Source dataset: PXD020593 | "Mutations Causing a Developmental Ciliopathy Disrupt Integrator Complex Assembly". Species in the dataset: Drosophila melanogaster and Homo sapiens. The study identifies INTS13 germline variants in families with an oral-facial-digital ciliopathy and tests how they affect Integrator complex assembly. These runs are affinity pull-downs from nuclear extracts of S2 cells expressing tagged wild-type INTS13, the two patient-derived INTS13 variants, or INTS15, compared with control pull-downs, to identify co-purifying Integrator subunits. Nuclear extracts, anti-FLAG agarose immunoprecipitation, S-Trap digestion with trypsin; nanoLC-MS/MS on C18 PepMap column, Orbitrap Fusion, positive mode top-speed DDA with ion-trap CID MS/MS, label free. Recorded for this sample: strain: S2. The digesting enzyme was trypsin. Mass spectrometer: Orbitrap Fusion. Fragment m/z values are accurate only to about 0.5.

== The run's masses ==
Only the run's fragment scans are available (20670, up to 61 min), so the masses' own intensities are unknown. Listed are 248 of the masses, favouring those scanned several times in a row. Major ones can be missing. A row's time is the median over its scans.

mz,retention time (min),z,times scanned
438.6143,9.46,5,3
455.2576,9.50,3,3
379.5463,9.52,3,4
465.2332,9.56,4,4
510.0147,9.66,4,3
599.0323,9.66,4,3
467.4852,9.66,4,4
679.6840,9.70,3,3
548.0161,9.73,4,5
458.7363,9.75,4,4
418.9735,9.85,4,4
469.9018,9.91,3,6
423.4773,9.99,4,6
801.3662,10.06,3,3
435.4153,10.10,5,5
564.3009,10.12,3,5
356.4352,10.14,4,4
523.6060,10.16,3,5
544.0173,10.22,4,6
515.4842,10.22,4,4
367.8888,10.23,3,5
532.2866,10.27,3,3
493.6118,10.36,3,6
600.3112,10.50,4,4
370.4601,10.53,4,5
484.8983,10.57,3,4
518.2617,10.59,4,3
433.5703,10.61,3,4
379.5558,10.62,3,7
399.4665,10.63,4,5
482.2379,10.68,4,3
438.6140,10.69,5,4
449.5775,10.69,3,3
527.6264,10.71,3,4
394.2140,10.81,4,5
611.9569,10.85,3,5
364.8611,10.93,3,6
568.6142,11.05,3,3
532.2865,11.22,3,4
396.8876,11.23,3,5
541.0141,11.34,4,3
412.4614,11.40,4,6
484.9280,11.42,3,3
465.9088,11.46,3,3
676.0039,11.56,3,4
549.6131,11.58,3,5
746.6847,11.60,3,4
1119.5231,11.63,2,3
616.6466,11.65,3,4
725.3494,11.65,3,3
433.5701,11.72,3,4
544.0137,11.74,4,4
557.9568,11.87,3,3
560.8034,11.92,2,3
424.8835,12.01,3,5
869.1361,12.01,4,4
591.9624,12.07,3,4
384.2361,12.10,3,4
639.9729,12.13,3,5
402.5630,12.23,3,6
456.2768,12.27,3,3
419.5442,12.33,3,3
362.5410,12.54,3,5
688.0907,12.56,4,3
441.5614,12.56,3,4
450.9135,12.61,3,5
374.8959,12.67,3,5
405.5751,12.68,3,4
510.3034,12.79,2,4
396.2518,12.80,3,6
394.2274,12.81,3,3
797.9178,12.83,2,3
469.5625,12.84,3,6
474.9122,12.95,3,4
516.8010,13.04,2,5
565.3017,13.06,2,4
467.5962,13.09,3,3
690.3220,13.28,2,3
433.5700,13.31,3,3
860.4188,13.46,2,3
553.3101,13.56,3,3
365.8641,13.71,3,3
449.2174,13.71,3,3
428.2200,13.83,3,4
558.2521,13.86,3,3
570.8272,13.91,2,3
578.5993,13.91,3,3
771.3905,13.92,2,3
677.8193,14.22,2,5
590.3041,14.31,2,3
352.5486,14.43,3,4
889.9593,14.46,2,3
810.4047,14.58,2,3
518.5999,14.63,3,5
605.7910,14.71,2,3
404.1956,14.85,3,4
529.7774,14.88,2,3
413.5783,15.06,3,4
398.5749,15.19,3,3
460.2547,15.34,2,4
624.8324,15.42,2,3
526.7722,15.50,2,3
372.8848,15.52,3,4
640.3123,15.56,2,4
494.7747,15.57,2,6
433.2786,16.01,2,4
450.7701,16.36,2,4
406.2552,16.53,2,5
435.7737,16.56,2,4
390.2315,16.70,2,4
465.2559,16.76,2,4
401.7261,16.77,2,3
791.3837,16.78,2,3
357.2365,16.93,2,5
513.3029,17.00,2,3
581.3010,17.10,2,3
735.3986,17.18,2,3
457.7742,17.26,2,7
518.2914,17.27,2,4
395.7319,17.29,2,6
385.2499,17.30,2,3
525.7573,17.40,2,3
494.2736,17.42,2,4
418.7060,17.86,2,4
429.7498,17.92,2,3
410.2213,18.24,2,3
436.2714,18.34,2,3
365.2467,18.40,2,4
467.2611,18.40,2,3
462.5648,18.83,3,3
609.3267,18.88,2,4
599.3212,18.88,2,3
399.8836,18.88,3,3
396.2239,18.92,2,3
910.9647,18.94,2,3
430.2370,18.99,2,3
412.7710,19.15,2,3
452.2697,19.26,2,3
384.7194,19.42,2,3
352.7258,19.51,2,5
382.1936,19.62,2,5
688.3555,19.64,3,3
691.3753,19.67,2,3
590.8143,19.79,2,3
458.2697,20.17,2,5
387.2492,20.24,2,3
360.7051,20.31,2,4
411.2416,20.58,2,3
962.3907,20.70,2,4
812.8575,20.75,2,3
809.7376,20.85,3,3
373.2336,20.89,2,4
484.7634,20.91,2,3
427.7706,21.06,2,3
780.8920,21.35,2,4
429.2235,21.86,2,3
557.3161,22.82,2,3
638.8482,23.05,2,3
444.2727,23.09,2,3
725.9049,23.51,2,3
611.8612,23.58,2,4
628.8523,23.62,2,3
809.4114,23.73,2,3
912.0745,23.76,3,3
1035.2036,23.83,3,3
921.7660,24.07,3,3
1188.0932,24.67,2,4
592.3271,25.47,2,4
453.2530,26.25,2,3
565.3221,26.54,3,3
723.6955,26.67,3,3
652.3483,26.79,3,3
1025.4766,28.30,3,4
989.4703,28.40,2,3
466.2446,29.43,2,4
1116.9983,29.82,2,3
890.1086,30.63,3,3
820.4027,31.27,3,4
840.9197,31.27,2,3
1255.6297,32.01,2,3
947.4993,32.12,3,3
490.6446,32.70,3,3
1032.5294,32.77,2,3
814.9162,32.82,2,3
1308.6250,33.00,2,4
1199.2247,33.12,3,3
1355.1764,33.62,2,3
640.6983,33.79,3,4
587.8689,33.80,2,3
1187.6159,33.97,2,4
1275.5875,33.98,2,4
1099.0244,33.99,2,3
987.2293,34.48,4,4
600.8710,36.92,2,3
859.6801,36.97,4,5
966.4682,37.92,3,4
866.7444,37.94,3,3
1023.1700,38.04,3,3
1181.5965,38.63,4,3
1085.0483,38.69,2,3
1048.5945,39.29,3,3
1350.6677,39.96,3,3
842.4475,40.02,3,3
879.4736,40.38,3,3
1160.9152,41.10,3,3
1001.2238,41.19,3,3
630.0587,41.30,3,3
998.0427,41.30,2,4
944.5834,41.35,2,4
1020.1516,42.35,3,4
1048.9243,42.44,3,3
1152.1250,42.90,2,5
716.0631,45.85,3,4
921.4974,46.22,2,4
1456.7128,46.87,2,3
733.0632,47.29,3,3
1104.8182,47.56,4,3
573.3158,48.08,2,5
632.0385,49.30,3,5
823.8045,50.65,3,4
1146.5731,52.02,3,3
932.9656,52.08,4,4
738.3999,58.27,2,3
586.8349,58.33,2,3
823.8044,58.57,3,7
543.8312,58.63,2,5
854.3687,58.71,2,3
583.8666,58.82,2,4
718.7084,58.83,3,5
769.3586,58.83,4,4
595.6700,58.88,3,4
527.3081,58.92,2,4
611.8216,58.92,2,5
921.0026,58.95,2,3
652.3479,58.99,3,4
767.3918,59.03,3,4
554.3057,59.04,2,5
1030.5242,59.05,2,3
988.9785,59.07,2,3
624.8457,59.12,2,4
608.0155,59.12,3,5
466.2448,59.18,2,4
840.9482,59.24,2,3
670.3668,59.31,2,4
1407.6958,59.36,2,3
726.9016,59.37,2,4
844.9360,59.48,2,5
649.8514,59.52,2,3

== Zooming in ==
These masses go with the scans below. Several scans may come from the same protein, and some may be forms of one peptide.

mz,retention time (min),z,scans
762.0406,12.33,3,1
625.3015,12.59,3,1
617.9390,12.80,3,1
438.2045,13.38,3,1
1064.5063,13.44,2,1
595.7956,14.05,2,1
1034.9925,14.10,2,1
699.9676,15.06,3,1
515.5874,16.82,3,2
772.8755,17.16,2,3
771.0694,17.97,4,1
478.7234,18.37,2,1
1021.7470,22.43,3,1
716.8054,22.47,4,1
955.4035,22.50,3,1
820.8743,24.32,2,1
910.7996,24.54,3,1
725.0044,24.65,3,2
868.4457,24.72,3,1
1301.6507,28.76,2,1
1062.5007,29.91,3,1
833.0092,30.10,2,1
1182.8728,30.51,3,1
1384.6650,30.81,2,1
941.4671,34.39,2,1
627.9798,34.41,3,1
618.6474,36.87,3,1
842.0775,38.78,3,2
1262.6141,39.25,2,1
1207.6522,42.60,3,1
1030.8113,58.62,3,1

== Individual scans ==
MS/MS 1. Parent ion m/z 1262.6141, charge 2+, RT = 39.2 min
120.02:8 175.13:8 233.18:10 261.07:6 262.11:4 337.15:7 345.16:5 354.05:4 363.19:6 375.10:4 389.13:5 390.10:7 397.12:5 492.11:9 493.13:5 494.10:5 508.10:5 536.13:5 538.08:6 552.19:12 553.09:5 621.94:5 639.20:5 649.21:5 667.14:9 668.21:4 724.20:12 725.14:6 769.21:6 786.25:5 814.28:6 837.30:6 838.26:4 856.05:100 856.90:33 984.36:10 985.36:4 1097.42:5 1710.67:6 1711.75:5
Peaks accounted for:
| m/z | ion |
|---|---|
| 175.13 | y1 |
| 389.13 | y3 |
| 552.19 | y4 |
| 724.20 | y6 |
| 837.30 | y7 |
| 984.36 | y8 |
| 1097.42 | y9 |
| 1710.67 | y15 |
| 856.05 | y15²⁺ |
| 261.07 | b2 |
| 390.10 | b3 |
| 814.28 | b7 |
| 536.13 | b4-NH3 |
| 233.18 | a2 |
| 639.20 | a6 |
| 786.25 | a7 |
| 667.14 | y5 or b6 |
| 120.02 | F immonium |
| 725.14 | y6+i |
| 985.36 | y8+i |
| 1711.75 | y15+i |
Call: LFEYGGFPPAANYLFLGDYVDR
Probability: 99%

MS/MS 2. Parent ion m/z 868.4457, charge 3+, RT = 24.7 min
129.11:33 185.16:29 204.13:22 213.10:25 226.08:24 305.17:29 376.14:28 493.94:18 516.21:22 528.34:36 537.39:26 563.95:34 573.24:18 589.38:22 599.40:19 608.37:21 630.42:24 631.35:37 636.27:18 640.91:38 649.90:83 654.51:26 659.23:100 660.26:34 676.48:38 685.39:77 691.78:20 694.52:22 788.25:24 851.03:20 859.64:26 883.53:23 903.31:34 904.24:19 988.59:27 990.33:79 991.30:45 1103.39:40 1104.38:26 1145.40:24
Peaks accounted for:
| m/z | ion |
|---|---|
| 204.13 | y2 |
| 305.17 | y3 |
| 376.14 | y4 |
| 659.23 | y7 |
| 788.25 | y8 |
| 903.31 | y9 |
| 990.33 | y10 |
| 1103.39 | y11 |
| 516.21 | b6 |
| 493.94 | b11²⁺ |
| 537.39 | b12²⁺ |
| 573.24 | b13²⁺ |
| 608.37 | b14²⁺ |
| 694.52 | b16²⁺ |
| 851.03 | b19²⁺ |
| 129.11 | y1-H2O |
| 599.40 | b14-H2O²⁺ |
| 649.90 | b15-H2O²⁺ |
| 685.39 | b16-H2O²⁺ |
| 660.26 | y7+i |
| 904.24 | y9+i |
| 991.30 | y10+i |
| 1104.38 | y11+i |
Call: KATSAGATALNSAATALLSDEPGEATGK
Probability: 99%

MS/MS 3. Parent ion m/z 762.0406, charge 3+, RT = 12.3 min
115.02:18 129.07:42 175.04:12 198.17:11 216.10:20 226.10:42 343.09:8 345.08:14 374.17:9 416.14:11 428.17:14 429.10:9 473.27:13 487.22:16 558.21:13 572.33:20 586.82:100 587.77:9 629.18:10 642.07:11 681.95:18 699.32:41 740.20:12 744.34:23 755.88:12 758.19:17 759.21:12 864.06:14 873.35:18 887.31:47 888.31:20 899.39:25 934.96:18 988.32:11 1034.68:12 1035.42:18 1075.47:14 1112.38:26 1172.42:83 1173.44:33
Peaks accounted for:
| m/z | ion |
|---|---|
| 175.04 | y1 |
| 374.17 | y3 |
| 473.27 | y4 |
| 572.33 | y5 |
| 744.34 | y7 |
| 873.35 | y8 |
| 988.32 | y9 |
| 1075.47 | y10 |
| 1172.42 | y11 |
| 586.82 | y11²⁺ |
| 699.32 | y13²⁺ |
| 864.06 | y16²⁺ |
| 899.39 | y17²⁺ |
| 934.96 | y18²⁺ |
| 1035.42 | y20²⁺ |
| 216.10 | b2 |
| 345.08 | b3 |
| 416.14 | b4 |
| 487.22 | b5 |
| 558.21 | b6 |
| 629.18 | b7 |
| 758.19 | b8 |
| 887.31 | b9 |
| 1112.38 | b11 |
| 740.20 | b8-H2O |
| 888.31 | b9+i |
| 1173.44 | y11+i |
Call: SKEAAAAEEPQPSDEGDVVAKR
Probability: 99%

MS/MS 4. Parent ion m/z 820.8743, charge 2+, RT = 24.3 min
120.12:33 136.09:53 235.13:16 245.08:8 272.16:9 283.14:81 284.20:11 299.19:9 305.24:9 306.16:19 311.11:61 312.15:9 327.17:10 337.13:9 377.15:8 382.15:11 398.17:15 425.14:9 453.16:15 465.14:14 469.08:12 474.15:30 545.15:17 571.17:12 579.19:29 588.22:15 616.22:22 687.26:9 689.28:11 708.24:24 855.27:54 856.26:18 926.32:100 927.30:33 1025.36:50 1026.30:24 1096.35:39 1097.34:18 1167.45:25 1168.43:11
Peaks accounted for:
| m/z | ion |
|---|---|
| 305.24 | y3 |
| 465.14 | y4 |
| 579.19 | y5 |
| 708.24 | y6 |
| 855.27 | y7 |
| 926.32 | y8 |
| 1025.36 | y9 |
| 1096.35 | y10 |
| 1167.45 | y11 |
| 311.11 | b2 |
| 474.15 | b3 |
| 545.15 | b4 |
| 616.22 | b5 |
| 283.14 | a2 |
| 588.22 | a5 |
| 687.26 | a6 |
| 136.09 | Y immonium |
| 856.26 | y7+i |
| 927.30 | y8+i |
| 1026.30 | y9+i |
| 1097.34 | y10+i |
| 1168.43 | y11+i |
Call: FYYAAVAFENC(+57.02)SAK
Probability: 99%

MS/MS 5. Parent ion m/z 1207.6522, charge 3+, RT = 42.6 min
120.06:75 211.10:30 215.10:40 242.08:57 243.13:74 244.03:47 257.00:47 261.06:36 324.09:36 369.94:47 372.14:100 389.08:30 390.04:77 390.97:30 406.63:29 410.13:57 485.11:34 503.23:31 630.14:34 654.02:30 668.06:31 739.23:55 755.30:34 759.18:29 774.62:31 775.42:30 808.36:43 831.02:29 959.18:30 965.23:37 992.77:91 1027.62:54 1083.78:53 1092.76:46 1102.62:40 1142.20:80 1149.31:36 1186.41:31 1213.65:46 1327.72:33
Peaks accounted for:
| m/z | ion |
|---|---|
| 965.23 | y8 |
| 1102.62 | y9 |
| 831.02 | y14²⁺ |
| 992.77 | y17²⁺ |
| 1092.76 | y19²⁺ |
| 1149.31 | y20²⁺ |
| 1213.65 | y21²⁺ |
| 243.13 | b2 |
| 390.04 | b3 |
| 503.23 | b4 |
| 759.18 | b6 |
| 372.14 | b3-H2O |
| 215.10 | a2 |
| 120.06 | F immonium |
Call: EIFLQQPILLELEAPLIIC(+57.02)GDIHGQYTDLLR
Probability: 90%

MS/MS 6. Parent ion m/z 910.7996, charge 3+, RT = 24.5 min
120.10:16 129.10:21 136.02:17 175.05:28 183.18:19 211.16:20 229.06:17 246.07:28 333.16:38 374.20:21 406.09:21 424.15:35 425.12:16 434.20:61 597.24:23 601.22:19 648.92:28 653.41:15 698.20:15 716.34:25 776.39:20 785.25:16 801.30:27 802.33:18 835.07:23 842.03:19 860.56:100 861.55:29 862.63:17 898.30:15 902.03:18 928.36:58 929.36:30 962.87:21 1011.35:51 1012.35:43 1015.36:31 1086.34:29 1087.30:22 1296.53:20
Peaks accounted for:
| m/z | ion |
|---|---|
| 175.05 | y1 |
| 374.20 | y3 |
| 601.22 | y5 |
| 716.34 | y6 |
| 928.36 | y8 |
| 1015.36 | y9 |
| 1086.34 | y10 |
| 1296.53 | y12 |
| 648.92 | y12²⁺ |
| 860.56 | y16²⁺ |
| 801.30 | b7 |
| 898.30 | b8 |
| 1011.35 | b9 |
| 902.03 | b17²⁺ |
| 698.20 | y6-H2O |
| 802.33 | b7+i |
| 929.36 | y8+i |
| 1087.30 | y10+i |
Call: KDAIC(+57.02)NVPLPPTQPLASPDDQVAQR
Probability: 99%

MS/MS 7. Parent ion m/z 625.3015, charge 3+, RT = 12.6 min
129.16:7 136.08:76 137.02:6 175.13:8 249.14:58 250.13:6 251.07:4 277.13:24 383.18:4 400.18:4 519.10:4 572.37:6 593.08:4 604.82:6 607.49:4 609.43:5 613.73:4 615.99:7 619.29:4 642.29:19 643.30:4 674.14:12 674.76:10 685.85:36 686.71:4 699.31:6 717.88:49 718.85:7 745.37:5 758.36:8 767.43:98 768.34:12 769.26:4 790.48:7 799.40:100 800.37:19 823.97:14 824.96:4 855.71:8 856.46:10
Peaks accounted for:
| m/z | ion |
|---|---|
| 175.13 | y1 |
| 400.18 | y3 |
| 699.31 | y6 |
| 572.37 | y10²⁺ |
| 674.14 | y12²⁺ |
| 717.88 | y13²⁺ |
| 799.40 | y14²⁺ |
| 277.13 | b2 |
| 383.18 | y3-NH3 |
| 249.14 | a2 |
| 136.08 | Y immonium |
Call: YLYSGM(+15.99)NSSRPTTPQR
Probability: 99%

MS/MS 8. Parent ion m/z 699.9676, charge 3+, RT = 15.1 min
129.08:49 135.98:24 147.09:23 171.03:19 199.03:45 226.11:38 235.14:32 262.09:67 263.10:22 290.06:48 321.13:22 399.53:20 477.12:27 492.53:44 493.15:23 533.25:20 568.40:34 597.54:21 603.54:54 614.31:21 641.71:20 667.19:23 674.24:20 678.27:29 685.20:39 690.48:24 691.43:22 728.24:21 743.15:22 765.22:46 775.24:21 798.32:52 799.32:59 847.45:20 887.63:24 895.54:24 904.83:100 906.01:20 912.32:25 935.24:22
Peaks accounted for:
| m/z | ion |
|---|---|
| 147.09 | y1 |
| 674.24 | y6 |
| 775.24 | y7 |
| 935.24 | y8 |
| 641.71 | y11²⁺ |
| 904.83 | y16²⁺ |
| 290.06 | b2 |
| 129.08 | y1-H2O |
| 847.45 | y15-H2O²⁺ |
| 685.20 | b6-H2O |
| 798.32 | b7-H2O |
| 799.32 | b7-NH3 |
| 262.09 | a2 |
Call: C(+57.02)EPQTSLTDMC(+57.02)TTHTSTK
Probability: 90%

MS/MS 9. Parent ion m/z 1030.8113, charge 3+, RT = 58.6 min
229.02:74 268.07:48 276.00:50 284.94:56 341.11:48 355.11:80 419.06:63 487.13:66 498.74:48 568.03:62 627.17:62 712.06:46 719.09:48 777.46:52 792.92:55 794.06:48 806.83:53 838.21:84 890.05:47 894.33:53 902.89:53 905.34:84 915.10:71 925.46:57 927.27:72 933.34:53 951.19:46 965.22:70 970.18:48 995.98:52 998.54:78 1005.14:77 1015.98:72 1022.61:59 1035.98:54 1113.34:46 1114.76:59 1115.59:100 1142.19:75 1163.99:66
Peaks accounted for: nothing assigned
Call: unassigned

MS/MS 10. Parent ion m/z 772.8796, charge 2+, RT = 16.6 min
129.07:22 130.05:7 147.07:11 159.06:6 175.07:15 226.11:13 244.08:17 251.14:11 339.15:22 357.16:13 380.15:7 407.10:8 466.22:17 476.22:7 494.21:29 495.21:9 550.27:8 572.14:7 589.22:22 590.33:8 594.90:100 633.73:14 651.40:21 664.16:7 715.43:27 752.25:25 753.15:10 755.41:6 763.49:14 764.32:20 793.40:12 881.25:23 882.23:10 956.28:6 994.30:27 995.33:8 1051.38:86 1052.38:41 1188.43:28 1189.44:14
Peaks accounted for:
| m/z | ion |
|---|---|
| 175.07 | y1 |
| 589.22 | y5 |
| 752.25 | y6 |
| 881.25 | y7 |
| 994.30 | y8 |
| 1051.38 | y9 |
| 1188.43 | y10 |
| 594.90 | y10²⁺ |
| 651.40 | y11²⁺ |
| 715.43 | y12²⁺ |
| 244.08 | b2 |
| 357.16 | b3 |
| 494.21 | b4 |
| 664.16 | b6 |
| 793.40 | b7 |
| 956.28 | b8 |
| 572.14 | y5-NH3 |
| 226.11 | b2-H2O |
| 339.15 | b3-H2O |
| 476.22 | b4-H2O |
| 466.22 | a4 |
| 495.21 | b4+i |
| 590.33 | y5+i |
| 753.15 | y6+i |
| 882.23 | y7+i |
| 995.33 | y8+i |
| 1052.38 | y9+i |
| 1189.44 | y10+i |
Call: DKLHGLEYPMGER
Probability: 99%

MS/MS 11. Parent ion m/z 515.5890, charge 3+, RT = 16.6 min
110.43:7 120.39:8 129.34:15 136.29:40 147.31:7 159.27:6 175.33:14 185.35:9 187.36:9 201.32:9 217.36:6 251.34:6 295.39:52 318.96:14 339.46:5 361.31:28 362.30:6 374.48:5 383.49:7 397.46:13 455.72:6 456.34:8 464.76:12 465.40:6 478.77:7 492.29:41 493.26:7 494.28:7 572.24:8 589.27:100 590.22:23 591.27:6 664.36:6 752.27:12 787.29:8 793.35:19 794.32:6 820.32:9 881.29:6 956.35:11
The same neutral mass as scan 10, in a different charge state and at about the same time. The peaks in common include scan 10's b6, b7, b8, y1, y5, y6 and y7.
Peaks accounted for:
| m/z | ion |
|---|---|
| 175.33 | y1 |
| 361.31 | y3 |
| 492.29 | y4 |
| 589.27 | y5 |
| 295.39 | y5²⁺ |
| 752.27 | y6 |
| 881.29 | y7 |
| 664.36 | b6 |
| 793.35 | b7 |
| 397.46 | b7²⁺ |
| 956.35 | b8 |
| 478.77 | b8²⁺ |
| 572.24 | y5-NH3 |
| 136.29 | Y immonium |
| 362.30 | y3+i |
| 493.26 | y4+i |
| 590.22 | y5+i |
| 794.32 | b7+i |
Call: DKLHGLEYPMGER
Probability: 99%

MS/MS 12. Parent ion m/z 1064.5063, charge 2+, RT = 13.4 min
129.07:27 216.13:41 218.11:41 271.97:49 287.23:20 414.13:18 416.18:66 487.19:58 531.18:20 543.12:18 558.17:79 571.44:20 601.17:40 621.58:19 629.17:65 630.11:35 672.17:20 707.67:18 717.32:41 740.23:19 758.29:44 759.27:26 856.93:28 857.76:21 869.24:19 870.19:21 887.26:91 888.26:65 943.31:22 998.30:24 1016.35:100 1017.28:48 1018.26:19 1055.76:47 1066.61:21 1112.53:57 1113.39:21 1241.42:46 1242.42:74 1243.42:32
Compared with scan 3, the neutral mass is about 156.10 Da lighter. The peaks in common include scan 3's b2, b5, b6, b7, b8, b9 and b11. Moved by the same mass, divided by the ion's charge: scan 3's y3 to 218.11 (y2 here), y8 to 717.32 (y7 here), y11 to 1016.35 (y10 here), y13²⁺ to 621.58 (y12²⁺ here).
Peaks accounted for:
| m/z | ion |
|---|---|
| 218.11 | y2 |
| 531.18 | y5 |
| 717.32 | y7 |
| 1016.35 | y10 |
| 1241.42 | y12 |
| 621.58 | y12²⁺ |
| 216.13 | b2 |
| 487.19 | b5 |
| 558.17 | b6 |
| 629.17 | b7 |
| 758.29 | b8 |
| 887.26 | b9 |
| 1112.53 | b11 |
| 129.07 | y1-H2O |
| 740.23 | b8-H2O |
| 869.24 | b9-H2O |
| 870.19 | b9-NH3 |
| 416.18 | y4 or b4 |
| 856.93 | y17²⁺ or b17²⁺ |
| 1055.76 | precursor-H2O²⁺ |
| 630.11 | b7+i |
| 759.27 | b8+i |
| 888.26 | b9+i |
| 1017.28 | y10+i |
| 1113.39 | b11+i |
Call: SKEAAAAEEPQPSDEGDVVAK
Probability: 99%

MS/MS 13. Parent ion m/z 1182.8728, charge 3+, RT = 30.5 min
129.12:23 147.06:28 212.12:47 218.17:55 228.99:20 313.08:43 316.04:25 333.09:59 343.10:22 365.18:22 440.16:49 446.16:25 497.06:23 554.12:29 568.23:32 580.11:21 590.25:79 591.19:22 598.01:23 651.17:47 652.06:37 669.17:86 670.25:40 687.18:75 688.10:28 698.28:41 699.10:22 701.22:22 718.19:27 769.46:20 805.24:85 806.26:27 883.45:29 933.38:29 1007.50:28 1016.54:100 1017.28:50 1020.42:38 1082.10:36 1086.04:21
Peaks accounted for:
| m/z | ion |
|---|---|
| 147.06 | y1 |
| 218.17 | y2 |
| 333.09 | y3 |
| 446.16 | y4 |
| 590.25 | y6 |
| 718.19 | y7 |
| 805.24 | y8 |
| 933.38 | y9 |
| 1020.42 | y10 |
| 1016.54 | y19²⁺ |
| 1082.10 | y20²⁺ |
| 687.18 | b7 |
| 883.45 | b9 |
| 129.12 | y1-H2O |
| 316.04 | y3-NH3 |
| 701.22 | y7-NH3 |
| 1007.50 | y19-H2O²⁺ |
| 497.06 | b5-H2O |
| 669.17 | b7-H2O |
| 591.19 | y6+i |
| 670.25 | b7-H2O+i |
| 688.10 | b7+i |
| 806.26 | y8+i |
Call: DSPNTTAPVSVSIDMPNLDQAEDESQSQGSIDAK
Probability: 90%

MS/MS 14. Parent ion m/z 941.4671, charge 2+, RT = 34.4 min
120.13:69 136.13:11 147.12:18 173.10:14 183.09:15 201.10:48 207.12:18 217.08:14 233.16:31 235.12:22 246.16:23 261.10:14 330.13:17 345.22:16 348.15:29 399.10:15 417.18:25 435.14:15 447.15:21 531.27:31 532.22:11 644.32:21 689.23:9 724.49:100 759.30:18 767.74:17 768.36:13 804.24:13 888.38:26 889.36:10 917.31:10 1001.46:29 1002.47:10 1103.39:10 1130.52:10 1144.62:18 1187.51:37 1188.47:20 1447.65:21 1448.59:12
Peaks accounted for:
| m/z | ion |
|---|---|
| 147.12 | y1 |
| 246.16 | y2 |
| 345.22 | y3 |
| 531.27 | y4 |
| 644.32 | y5 |
| 759.30 | y6 |
| 888.38 | y7 |
| 1001.46 | y8 |
| 1130.52 | y9 |
| 1187.51 | y10 |
| 1447.65 | y12 |
| 724.49 | y12²⁺ |
| 768.36 | y13²⁺ |
| 201.10 | b2 |
| 348.15 | b3 |
| 435.14 | b4 |
| 532.22 | b5 |
| 183.09 | b2-H2O |
| 330.13 | b3-H2O |
| 417.18 | b4-H2O |
| 173.10 | a2 |
| 120.13 | F immonium |
| 136.13 | Y immonium |
| 889.36 | y7+i |
| 1002.47 | y8+i |
| 1188.47 | y10+i |
| 1448.59 | y12+i |
Call: EAFSPYGEIEDIWVVK
Probability: 99%

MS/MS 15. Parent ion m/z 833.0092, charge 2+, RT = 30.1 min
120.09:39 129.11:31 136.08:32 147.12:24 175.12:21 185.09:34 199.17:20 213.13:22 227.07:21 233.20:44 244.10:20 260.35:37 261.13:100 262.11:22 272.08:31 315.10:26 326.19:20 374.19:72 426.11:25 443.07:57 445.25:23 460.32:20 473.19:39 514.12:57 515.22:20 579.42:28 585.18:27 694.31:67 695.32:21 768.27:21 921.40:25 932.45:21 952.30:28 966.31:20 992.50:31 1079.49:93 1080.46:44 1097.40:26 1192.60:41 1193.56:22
Peaks accounted for:
| m/z | ion |
|---|---|
| 147.12 | y1 |
| 460.32 | y4 |
| 694.31 | y6 |
| 921.40 | y8 |
| 992.50 | y9 |
| 1079.49 | y10 |
| 1192.60 | y11 |
| 261.13 | b2 |
| 374.19 | b3 |
| 473.19 | b4 |
| 233.20 | a2 |
| 445.25 | a4 |
| 120.09 | F immonium |
| 695.32 | y6+i |
| 1080.46 | y10+i |
| 1193.56 | y11+i |
Call: LFIVLSANLPHSILK
Probability: 99%

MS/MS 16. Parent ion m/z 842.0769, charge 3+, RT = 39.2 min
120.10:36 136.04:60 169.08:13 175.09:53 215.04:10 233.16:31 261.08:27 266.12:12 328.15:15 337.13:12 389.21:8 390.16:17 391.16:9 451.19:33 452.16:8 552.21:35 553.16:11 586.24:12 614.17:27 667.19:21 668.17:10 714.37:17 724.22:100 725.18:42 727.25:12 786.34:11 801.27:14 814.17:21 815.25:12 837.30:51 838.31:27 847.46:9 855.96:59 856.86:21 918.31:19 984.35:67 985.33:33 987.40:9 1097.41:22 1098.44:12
Same neutral mass as scan 1, in a different charge state and at about the same time. Recurring here: scan 1's y1, y3, y4, y6, y7, y8, y9 and y15²⁺.
Peaks accounted for:
| m/z | ion |
|---|---|
| 175.09 | y1 |
| 389.21 | y3 |
| 552.21 | y4 |
| 724.22 | y6 |
| 837.30 | y7 |
| 984.35 | y8 |
| 1097.41 | y9 |
| 855.96 | y15²⁺ |
| 261.08 | b2 |
| 390.16 | b3 |
| 814.17 | b7 |
| 987.40 | b18²⁺ |
| 233.16 | a2 |
| 667.19 | y5 or b6 |
| 714.37 | b13²⁺ or y12-H2O²⁺ |
| 120.10 | F immonium |
| 136.04 | Y immonium |
| 725.18 | y6+i |
| 815.25 | b7+i |
| 838.31 | y7+i |
| 985.33 | y8+i |
| 1098.44 | y9+i |
Call: LFEYGGFPPAANYLFLGDYVDR
Probability: 99%

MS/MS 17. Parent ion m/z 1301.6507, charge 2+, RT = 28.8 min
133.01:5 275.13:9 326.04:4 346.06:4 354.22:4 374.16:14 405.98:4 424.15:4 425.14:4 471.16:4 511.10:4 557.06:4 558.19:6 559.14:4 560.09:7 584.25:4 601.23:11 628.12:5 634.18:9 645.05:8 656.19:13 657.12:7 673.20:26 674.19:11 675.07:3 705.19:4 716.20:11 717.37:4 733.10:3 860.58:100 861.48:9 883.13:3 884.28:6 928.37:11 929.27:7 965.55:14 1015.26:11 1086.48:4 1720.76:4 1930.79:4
Relative to scan 6, this peptide measures about 128.09 Da lighter. Shared peaks include that scan's y3, y5, y6, y8, y10 and y16²⁺. Shifted by that mass: scan 6's b7 to 673.20 (b6 here).
Peaks accounted for:
| m/z | ion |
|---|---|
| 374.16 | y3 |
| 601.23 | y5 |
| 716.20 | y6 |
| 928.37 | y8 |
| 1086.48 | y10 |
| 860.58 | y16²⁺ |
| 965.55 | y18²⁺ |
| 673.20 | b6 |
| 584.25 | y5-NH3 |
| 557.06 | b5-NH3 |
| 656.19 | b6-NH3 |
| 1015.26 | y9 or y19²⁺ |
| 657.12 | b6-NH3+i |
| 674.19 | b6+i |
| 717.37 | y6+i |
| 929.27 | y8+i |
Call: DAIC(+57.02)NVPLPPTQPLASPDDQVAQR
Probability: 90%

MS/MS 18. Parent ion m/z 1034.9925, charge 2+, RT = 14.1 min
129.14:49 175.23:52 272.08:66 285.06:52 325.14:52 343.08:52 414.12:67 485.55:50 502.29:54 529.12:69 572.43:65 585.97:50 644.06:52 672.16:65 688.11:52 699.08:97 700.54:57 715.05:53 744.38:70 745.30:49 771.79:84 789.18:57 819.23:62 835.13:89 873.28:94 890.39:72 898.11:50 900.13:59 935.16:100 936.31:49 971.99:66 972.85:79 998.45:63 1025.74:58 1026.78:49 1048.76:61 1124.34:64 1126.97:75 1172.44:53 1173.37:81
Against scan 3, the neutral mass is about 215.13 Da lighter. Shared peaks include scan 3's y5, y7, y8, y11 and y18²⁺. Moved by the same mass: that scan's b5 to 272.08 (b3 here), b6 to 343.08 (b4 here), b7 to 414.12 (b5 here), b9 to 672.16 (b7 here).
Peaks accounted for:
| m/z | ion |
|---|---|
| 572.43 | y5 |
| 744.38 | y7 |
| 873.28 | y8 |
| 1172.44 | y11 |
| 935.16 | y18²⁺ |
| 272.08 | b3 |
| 343.08 | b4 |
| 414.12 | b5 |
| 672.16 | b7 |
| 325.14 | b4-H2O |
| 1025.74 | precursor-H2O²⁺ |
Call: EAAAAEEPQPSDEGDVVAKR
Probability: 99%

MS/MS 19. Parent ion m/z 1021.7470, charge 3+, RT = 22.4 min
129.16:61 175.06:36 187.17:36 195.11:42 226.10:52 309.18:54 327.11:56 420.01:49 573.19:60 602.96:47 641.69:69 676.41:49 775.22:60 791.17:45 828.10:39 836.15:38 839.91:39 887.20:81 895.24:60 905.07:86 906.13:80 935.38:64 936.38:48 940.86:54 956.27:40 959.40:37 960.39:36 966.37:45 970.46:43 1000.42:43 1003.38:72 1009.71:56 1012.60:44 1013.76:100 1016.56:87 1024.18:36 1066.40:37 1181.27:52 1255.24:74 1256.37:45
Peaks accounted for:
| m/z | ion |
|---|---|
| 573.19 | y5 |
| 775.22 | y7 |
| 935.38 | y8 |
| 1066.40 | y9 |
| 1181.27 | y10 |
| 641.69 | y11²⁺ |
| 905.07 | y16²⁺ |
| 420.01 | b3 |
| 1255.24 | b9 |
| 791.17 | b12²⁺ |
| 936.38 | y8+i |
| 1256.37 | b9+i |
Call: C(+39.99)YIC(+57.02)DDRC(+57.02)EPQTSLTDMC(+57.02)TTHTSTK
Probability: 40%

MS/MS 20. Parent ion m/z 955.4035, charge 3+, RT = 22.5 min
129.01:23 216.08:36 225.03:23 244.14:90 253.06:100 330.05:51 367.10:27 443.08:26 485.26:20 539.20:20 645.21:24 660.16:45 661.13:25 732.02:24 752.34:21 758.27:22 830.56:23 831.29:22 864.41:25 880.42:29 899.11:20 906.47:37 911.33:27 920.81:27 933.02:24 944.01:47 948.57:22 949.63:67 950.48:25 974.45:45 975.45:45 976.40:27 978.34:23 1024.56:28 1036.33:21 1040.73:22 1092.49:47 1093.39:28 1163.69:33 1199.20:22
Peaks accounted for:
| m/z | ion |
|---|---|
| 831.29 | y7 |
| 978.34 | y8 |
| 1092.49 | y9 |
| 752.34 | y12²⁺ |
| 933.02 | y15²⁺ |
| 1040.73 | y17²⁺ |
| 1163.69 | y19²⁺ |
| 1199.20 | y20²⁺ |
| 253.06 | b2 |
| 367.10 | b3 |
| 539.20 | b5 |
| 899.11 | b8 |
| 830.56 | b14²⁺ |
| 944.01 | b16²⁺ |
| 974.45 | y16-H2O²⁺ |
| 225.03 | a2 |
| 949.63 | precursor-H2O³⁺ |
| 1093.39 | y9+i |
Call: DHNTAMDNTC(+57.02)AMC(+57.02)HINFVNENSLR
Probability: 99%

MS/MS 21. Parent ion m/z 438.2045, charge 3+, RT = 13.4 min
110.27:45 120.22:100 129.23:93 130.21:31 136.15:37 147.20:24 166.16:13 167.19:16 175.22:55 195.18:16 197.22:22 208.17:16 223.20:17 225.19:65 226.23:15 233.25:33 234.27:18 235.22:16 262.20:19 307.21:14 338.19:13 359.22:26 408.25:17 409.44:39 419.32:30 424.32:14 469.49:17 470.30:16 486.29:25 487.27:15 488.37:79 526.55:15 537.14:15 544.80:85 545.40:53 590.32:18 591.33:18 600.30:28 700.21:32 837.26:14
Peaks accounted for:
| m/z | ion |
|---|---|
| 147.20 | y1 |
| 307.21 | y2 |
| 408.25 | y3 |
| 537.14 | y4 |
| 700.21 | y5 |
| 837.26 | y6 |
| 419.32 | y6²⁺ |
| 600.30 | y9²⁺ |
| 129.23 | y1-H2O |
| 591.33 | y9-H2O²⁺ |
| 233.25 | a2 |
| 110.27 | H immonium |
| 120.22 | F immonium |
| 136.15 | Y immonium |
Call: LFNTHYETC(+57.02)K
Probability: 99%

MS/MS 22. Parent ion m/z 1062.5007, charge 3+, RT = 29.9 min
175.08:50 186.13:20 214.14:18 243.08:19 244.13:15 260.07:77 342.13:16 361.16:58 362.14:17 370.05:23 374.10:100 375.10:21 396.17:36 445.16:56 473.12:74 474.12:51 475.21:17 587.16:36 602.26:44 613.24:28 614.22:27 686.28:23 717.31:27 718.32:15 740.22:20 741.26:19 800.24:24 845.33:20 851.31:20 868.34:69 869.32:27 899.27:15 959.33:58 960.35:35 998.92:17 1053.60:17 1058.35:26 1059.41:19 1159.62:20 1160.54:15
Peaks accounted for:
| m/z | ion |
|---|---|
| 175.08 | y1 |
| 361.16 | y2 |
| 602.26 | y4 |
| 717.31 | y5 |
| 845.33 | y6 |
| 959.33 | y7 |
| 1159.62 | y19²⁺ |
| 260.07 | b2 |
| 374.10 | b3 |
| 473.12 | b4 |
| 740.22 | b7 |
| 868.34 | b8 |
| 243.08 | b2-NH3 |
| 851.31 | b8-NH3 |
| 445.16 | a4 |
| 1058.35 | y8 or y17-H2O²⁺ |
| 362.14 | y2+i |
| 375.10 | b3+i |
| 718.32 | y5+i |
| 869.32 | b8+i |
| 960.35 | y7+i |
Call: MQNVPVAQPSC(+57.02)LEVNVSNC(+57.02)VNQDQLWR
Probability: 99%

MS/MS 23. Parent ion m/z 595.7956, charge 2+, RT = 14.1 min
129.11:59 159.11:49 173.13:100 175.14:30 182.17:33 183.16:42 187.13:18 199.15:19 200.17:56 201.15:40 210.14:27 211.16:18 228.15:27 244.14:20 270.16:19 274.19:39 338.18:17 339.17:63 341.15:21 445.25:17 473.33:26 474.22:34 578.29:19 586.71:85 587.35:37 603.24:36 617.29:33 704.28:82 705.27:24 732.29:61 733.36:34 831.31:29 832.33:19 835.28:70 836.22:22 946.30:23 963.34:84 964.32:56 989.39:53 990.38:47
Peaks accounted for:
| m/z | ion |
|---|---|
| 175.14 | y1 |
| 274.19 | y2 |
| 474.22 | y4 |
| 603.24 | y5 |
| 704.28 | y6 |
| 835.28 | y7 |
| 963.34 | y8 |
| 228.15 | b2 |
| 946.30 | y8-NH3 |
| 473.33 | y8-H2O²⁺ |
| 210.14 | b2-H2O |
| 338.18 | b3-H2O |
| 339.17 | b3-NH3 |
| 200.17 | a2 |
| 586.71 | precursor-H2O²⁺ |
| 705.27 | y6+i |
| 836.22 | y7+i |
| 964.32 | y8+i |
Call: QVQMTEAEVR
Probability: 99%

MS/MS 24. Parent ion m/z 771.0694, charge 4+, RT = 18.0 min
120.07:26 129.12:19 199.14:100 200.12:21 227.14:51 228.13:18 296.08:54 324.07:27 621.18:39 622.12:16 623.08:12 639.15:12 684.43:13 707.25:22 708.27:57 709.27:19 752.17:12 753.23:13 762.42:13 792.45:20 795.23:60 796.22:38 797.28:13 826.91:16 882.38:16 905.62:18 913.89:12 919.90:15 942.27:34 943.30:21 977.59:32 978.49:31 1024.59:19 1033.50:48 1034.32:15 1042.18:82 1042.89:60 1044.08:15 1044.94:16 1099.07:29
Peaks accounted for: nothing assigned
Call: unassigned

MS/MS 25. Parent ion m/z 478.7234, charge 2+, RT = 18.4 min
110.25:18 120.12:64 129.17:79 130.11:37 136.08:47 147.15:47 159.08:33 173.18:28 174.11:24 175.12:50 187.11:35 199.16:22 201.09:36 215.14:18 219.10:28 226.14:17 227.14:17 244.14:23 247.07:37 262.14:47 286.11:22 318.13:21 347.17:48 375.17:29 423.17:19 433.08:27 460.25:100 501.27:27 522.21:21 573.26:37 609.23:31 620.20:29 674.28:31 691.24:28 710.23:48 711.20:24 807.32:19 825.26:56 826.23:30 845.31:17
Peaks accounted for:
| m/z | ion |
|---|---|
| 147.15 | y1 |
| 262.14 | y2 |
| 375.17 | y3 |
| 522.21 | y4 |
| 609.23 | y5 |
| 710.23 | y6 |
| 825.26 | y7 |
| 247.07 | b2 |
| 129.17 | y1-H2O |
| 244.14 | y2-H2O |
| 807.32 | y7-H2O |
| 219.10 | a2 |
| 120.12 | F immonium |
| 711.20 | y6+i |
| 826.23 | y7+i |
Call: MDTSFIDK
Probability: 99%

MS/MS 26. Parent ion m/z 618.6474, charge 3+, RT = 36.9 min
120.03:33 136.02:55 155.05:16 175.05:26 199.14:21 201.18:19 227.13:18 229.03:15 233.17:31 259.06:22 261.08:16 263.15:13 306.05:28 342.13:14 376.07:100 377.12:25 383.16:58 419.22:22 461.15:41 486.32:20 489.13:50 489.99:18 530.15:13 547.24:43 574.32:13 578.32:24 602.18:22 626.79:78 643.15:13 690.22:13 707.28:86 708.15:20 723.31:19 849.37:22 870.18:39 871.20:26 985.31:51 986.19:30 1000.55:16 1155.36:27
Peaks accounted for:
| m/z | ion |
|---|---|
| 175.05 | y1 |
| 306.05 | y2 |
| 419.22 | y3 |
| 547.24 | y4 |
| 707.28 | y5 |
| 870.18 | y6 |
| 985.31 | y7 |
| 1155.36 | y9 |
| 578.32 | y9²⁺ |
| 626.79 | y10²⁺ |
| 261.08 | b2 |
| 376.07 | b3 |
| 489.13 | b4 |
| 602.18 | b5 |
| 574.32 | b10²⁺ |
| 530.15 | y4-NH3 |
| 690.22 | y5-NH3 |
| 233.17 | a2 |
| 461.15 | a4 |
| 120.03 | F immonium |
| 136.02 | Y immonium |
| 377.12 | b3+i |
| 489.99 | b4+i |
| 708.15 | y5+i |
| 871.20 | y6+i |
| 986.19 | y7+i |
Call: LFDIIPGLDYC(+57.02)QIMR
Probability: 99%

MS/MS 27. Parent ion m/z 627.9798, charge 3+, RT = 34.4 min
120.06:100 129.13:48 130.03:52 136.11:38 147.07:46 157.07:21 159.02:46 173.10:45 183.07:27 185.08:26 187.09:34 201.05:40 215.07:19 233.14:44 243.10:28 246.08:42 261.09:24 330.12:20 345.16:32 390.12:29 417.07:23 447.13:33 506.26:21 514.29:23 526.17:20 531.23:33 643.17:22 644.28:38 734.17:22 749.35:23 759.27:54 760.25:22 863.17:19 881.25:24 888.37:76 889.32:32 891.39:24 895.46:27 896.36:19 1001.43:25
Same neutral mass as scan 14, in a different charge state and at about the same time. The peaks in common include that scan's y1, y2, y3, y4, y5, y6, y7 and y8.
Peaks accounted for:
| m/z | ion |
|---|---|
| 147.07 | y1 |
| 246.08 | y2 |
| 345.16 | y3 |
| 531.23 | y4 |
| 644.28 | y5 |
| 759.27 | y6 |
| 888.37 | y7 |
| 1001.43 | y8 |
| 201.05 | b2 |
| 881.25 | b8 |
| 130.03 | y1-NH3 |
| 183.07 | b2-H2O |
| 330.12 | b3-H2O |
| 417.07 | b4-H2O |
| 734.17 | b7-H2O |
| 863.17 | b8-H2O |
| 173.10 | a2 or y3²⁺ |
| 514.29 | y4-NH3 or b5-H2O |
| 120.06 | F immonium |
| 136.11 | Y immonium |
| 159.02 | W immonium |
| 760.25 | y6+i |
| 889.32 | y7+i |
Call: EAFSPYGEIEDIWVVK
Probability: 99%

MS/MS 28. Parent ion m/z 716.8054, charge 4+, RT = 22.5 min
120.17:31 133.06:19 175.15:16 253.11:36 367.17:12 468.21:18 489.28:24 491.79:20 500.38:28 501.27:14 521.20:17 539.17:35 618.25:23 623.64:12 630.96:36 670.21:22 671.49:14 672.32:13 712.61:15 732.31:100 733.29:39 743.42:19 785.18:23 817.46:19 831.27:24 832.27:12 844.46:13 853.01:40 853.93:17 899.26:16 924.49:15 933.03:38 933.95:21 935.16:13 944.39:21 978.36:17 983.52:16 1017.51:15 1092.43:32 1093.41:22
Same neutral mass as scan 20, at another charge and at about the same time. Shared peaks include scan 20's b2, b3, b5, b8, y7, y8, y9 and y15²⁺.
Peaks accounted for:
| m/z | ion |
|---|---|
| 175.15 | y1 |
| 489.28 | y4 |
| 618.25 | y5 |
| 732.31 | y6 |
| 831.27 | y7 |
| 978.36 | y8 |
| 1092.43 | y9 |
| 817.46 | y13²⁺ |
| 853.01 | y14²⁺ |
| 933.03 | y15²⁺ |
| 983.52 | y16²⁺ |
| 253.11 | b2 |
| 367.17 | b3 |
| 468.21 | b4 |
| 539.17 | b5 |
| 670.21 | b6 |
| 785.18 | b7 |
| 899.26 | b8 |
| 1017.51 | b17²⁺ |
| 521.20 | b5-H2O |
| 712.61 | precursor-H2O⁴⁺ |
| 120.17 | F immonium |
| 733.29 | y6+i |
| 832.27 | y7+i |
| 1093.41 | y9+i |
Call: DHNTAMDNTC(+57.02)AMC(+57.02)HINFVNENSLR
Probability: 99%

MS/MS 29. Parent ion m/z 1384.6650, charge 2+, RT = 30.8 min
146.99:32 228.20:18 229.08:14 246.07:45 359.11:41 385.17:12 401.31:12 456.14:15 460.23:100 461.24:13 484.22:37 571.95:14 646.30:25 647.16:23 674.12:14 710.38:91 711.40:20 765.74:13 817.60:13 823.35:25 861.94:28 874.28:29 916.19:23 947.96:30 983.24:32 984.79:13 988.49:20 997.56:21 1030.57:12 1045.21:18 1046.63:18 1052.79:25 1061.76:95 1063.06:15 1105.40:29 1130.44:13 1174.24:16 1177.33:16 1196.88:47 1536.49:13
Peaks accounted for:
| m/z | ion |
|---|---|
| 146.99 | y1 |
| 359.11 | y3 |
| 460.23 | y4 |
| 646.30 | y6 |
| 874.28 | y8 |
| 1046.63 | y10 |
| 647.16 | b6 |
| 916.19 | b8 |
| 1536.49 | b13 |
| 861.94 | b14²⁺ |
| 947.96 | b16²⁺ |
| 997.56 | b17²⁺ |
| 1105.40 | b19²⁺ |
| 385.17 | b4-H2O |
| 246.07 | y2 or a3 |
| 1061.76 | y18²⁺ or b18²⁺ |
| 461.24 | y4+i |
Call: TATEEDIREEFSQWGDVESVTIVK
Probability: 99%

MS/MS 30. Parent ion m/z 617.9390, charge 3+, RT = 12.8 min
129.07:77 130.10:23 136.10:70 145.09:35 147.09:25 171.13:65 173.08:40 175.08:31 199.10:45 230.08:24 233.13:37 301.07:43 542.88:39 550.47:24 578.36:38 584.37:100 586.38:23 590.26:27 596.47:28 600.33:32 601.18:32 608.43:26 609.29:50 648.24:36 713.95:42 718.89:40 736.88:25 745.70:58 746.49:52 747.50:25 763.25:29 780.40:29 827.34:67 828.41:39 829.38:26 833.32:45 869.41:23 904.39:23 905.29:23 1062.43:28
Peaks accounted for:
| m/z | ion |
|---|---|
| 175.08 | y1 |
| 648.24 | y6 |
| 763.25 | y7 |
| 301.07 | y8³⁺ |
| 542.88 | y10²⁺ |
| 745.70 | y14²⁺ |
| 827.34 | y15²⁺ |
| 199.10 | b2 |
| 736.88 | y14-H2O²⁺ |
| 171.13 | a2 |
| 584.37 | y16³⁺ or y11-H2O²⁺ |
| 136.10 | Y immonium |
Call: TPYGTM(+15.99)TPSHDGSMTPR
Probability: 85%

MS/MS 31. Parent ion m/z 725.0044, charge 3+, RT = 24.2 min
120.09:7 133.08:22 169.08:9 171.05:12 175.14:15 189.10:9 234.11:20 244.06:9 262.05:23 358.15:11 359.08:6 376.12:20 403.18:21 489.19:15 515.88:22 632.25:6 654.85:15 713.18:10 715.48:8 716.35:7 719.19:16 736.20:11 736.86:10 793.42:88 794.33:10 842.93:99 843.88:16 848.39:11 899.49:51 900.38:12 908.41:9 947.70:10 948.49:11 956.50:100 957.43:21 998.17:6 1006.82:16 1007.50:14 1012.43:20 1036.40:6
Peaks accounted for:
| m/z | ion |
|---|---|
| 175.14 | y1 |
| 403.18 | y3 |
| 632.25 | y5 |
| 515.88 | y8²⁺ |
| 654.85 | y10²⁺ |
| 736.20 | y11²⁺ |
| 793.42 | y12²⁺ |
| 842.93 | y13²⁺ |
| 899.49 | y14²⁺ |
| 956.50 | y15²⁺ |
| 1006.82 | y16²⁺ |
| 262.05 | b2 |
| 376.12 | b3 |
| 489.19 | b4 |
| 998.17 | y16-H2O²⁺ |
| 244.06 | b2-H2O |
| 358.15 | b3-H2O |
| 848.39 | b7-NH3 |
| 133.08 | a1 |
| 234.11 | a2 |
| 719.19 | precursor-H2O³⁺ |
Call: C(+57.02)TNLVNYYDRLENDVER
Probability: 99%

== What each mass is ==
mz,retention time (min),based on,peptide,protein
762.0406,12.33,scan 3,SKEAAAAEEPQPSDEGDVVAKR,pzg
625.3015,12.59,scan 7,YLYSGM(+15.99)NSSRPTTPQR,flw
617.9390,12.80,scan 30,TPYGTM(+15.99)TPSHDGSMTPR,Spt5
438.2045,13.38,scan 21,LFNTHYETC(+57.02)K,pzg
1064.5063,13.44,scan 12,SKEAAAAEEPQPSDEGDVVAK,pzg
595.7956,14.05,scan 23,QVQMTEAEVR,flw
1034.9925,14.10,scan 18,EAAAAEEPQPSDEGDVVAKR,pzg
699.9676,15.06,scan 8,C(+57.02)EPQTSLTDMC(+57.02)TTHTSTK,pzg
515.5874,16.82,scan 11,DKLHGLEYPMGER,RE70333p (Q9VZE4)
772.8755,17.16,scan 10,DKLHGLEYPMGER,RE70333p (Q9VZE4)
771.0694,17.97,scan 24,unassigned,-
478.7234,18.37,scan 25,MDTSFIDK,RE70333p (Q9VZE4)
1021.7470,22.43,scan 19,C(+39.99)YIC(+57.02)DDRC(+57.02)EPQTSLTDMC(+57.02)TTHTSTK (only a guess),"pzg, if the peptide is right"
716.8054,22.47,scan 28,DHNTAMDNTC(+57.02)AMC(+57.02)HINFVNENSLR,pzg
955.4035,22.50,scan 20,DHNTAMDNTC(+57.02)AMC(+57.02)HINFVNENSLR,pzg
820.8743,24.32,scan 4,FYYAAVAFENC(+57.02)SAK,RE70333p (Q9VZE4)
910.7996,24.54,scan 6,KDAIC(+57.02)NVPLPPTQPLASPDDQVAQR,RE70333p (Q9VZE4)
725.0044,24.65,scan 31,C(+57.02)TNLVNYYDRLENDVER,pzg
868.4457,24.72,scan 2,KATSAGATALNSAATALLSDEPGEATGK,pzg
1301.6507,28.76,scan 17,DAIC(+57.02)NVPLPPTQPLASPDDQVAQR,RE70333p (Q9VZE4)
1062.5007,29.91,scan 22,MQNVPVAQPSC(+57.02)LEVNVSNC(+57.02)VNQDQLWR,RE70333p (Q9VZE4)
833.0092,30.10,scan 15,LFIVLSANLPHSILK,RE70333p (Q9VZE4)
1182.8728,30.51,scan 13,DSPNTTAPVSVSIDMPNLDQAEDESQSQGSIDAK,pzg
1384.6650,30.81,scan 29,TATEEDIREEFSQWGDVESVTIVK,RE70333p (Q9VZE4)
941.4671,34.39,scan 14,EAFSPYGEIEDIWVVK,RE70333p (Q9VZE4)
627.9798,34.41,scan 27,EAFSPYGEIEDIWVVK,RE70333p (Q9VZE4)
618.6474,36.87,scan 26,LFDIIPGLDYC(+57.02)QIMR,RE70333p (Q9VZE4)
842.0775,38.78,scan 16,LFEYGGFPPAANYLFLGDYVDR,flw
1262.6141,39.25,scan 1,LFEYGGFPPAANYLFLGDYVDR,flw
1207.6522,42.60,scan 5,EIFLQQPILLELEAPLIIC(+57.02)GDIHGQYTDLLR,flw
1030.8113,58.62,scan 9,unassigned,-

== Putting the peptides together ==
- Scans 1, 5, 7, 16 and 23: 4 peptides of Serine/threonine-protein phosphatase beta isoform (flw, P48462). These scans cover residues 26-35, 43-95 and 304-319 of its 330 residues.
- Scans 2, 3, 8, 12, 13, 18, 20, 21, 28 and 31: 9 peptides of LD15904p (pzg, Q9VP57). These scans cover residues 90-107, 134-150, 253-262, 288-311, 520-547, 616-649 and 710-731 of its 996 residues. Scan 19 may belong here too.
- Scans 4, 6, 10, 11, 14, 15, 17, 22, 25, 26, 27 and 29: 10 peptides of RE70333p (cg1316, Q9VZE4). These scans cover residues 45-60, 132-155, 173-186, 258-299, 323-335, 348-355 and 359-398 of its 470 residues.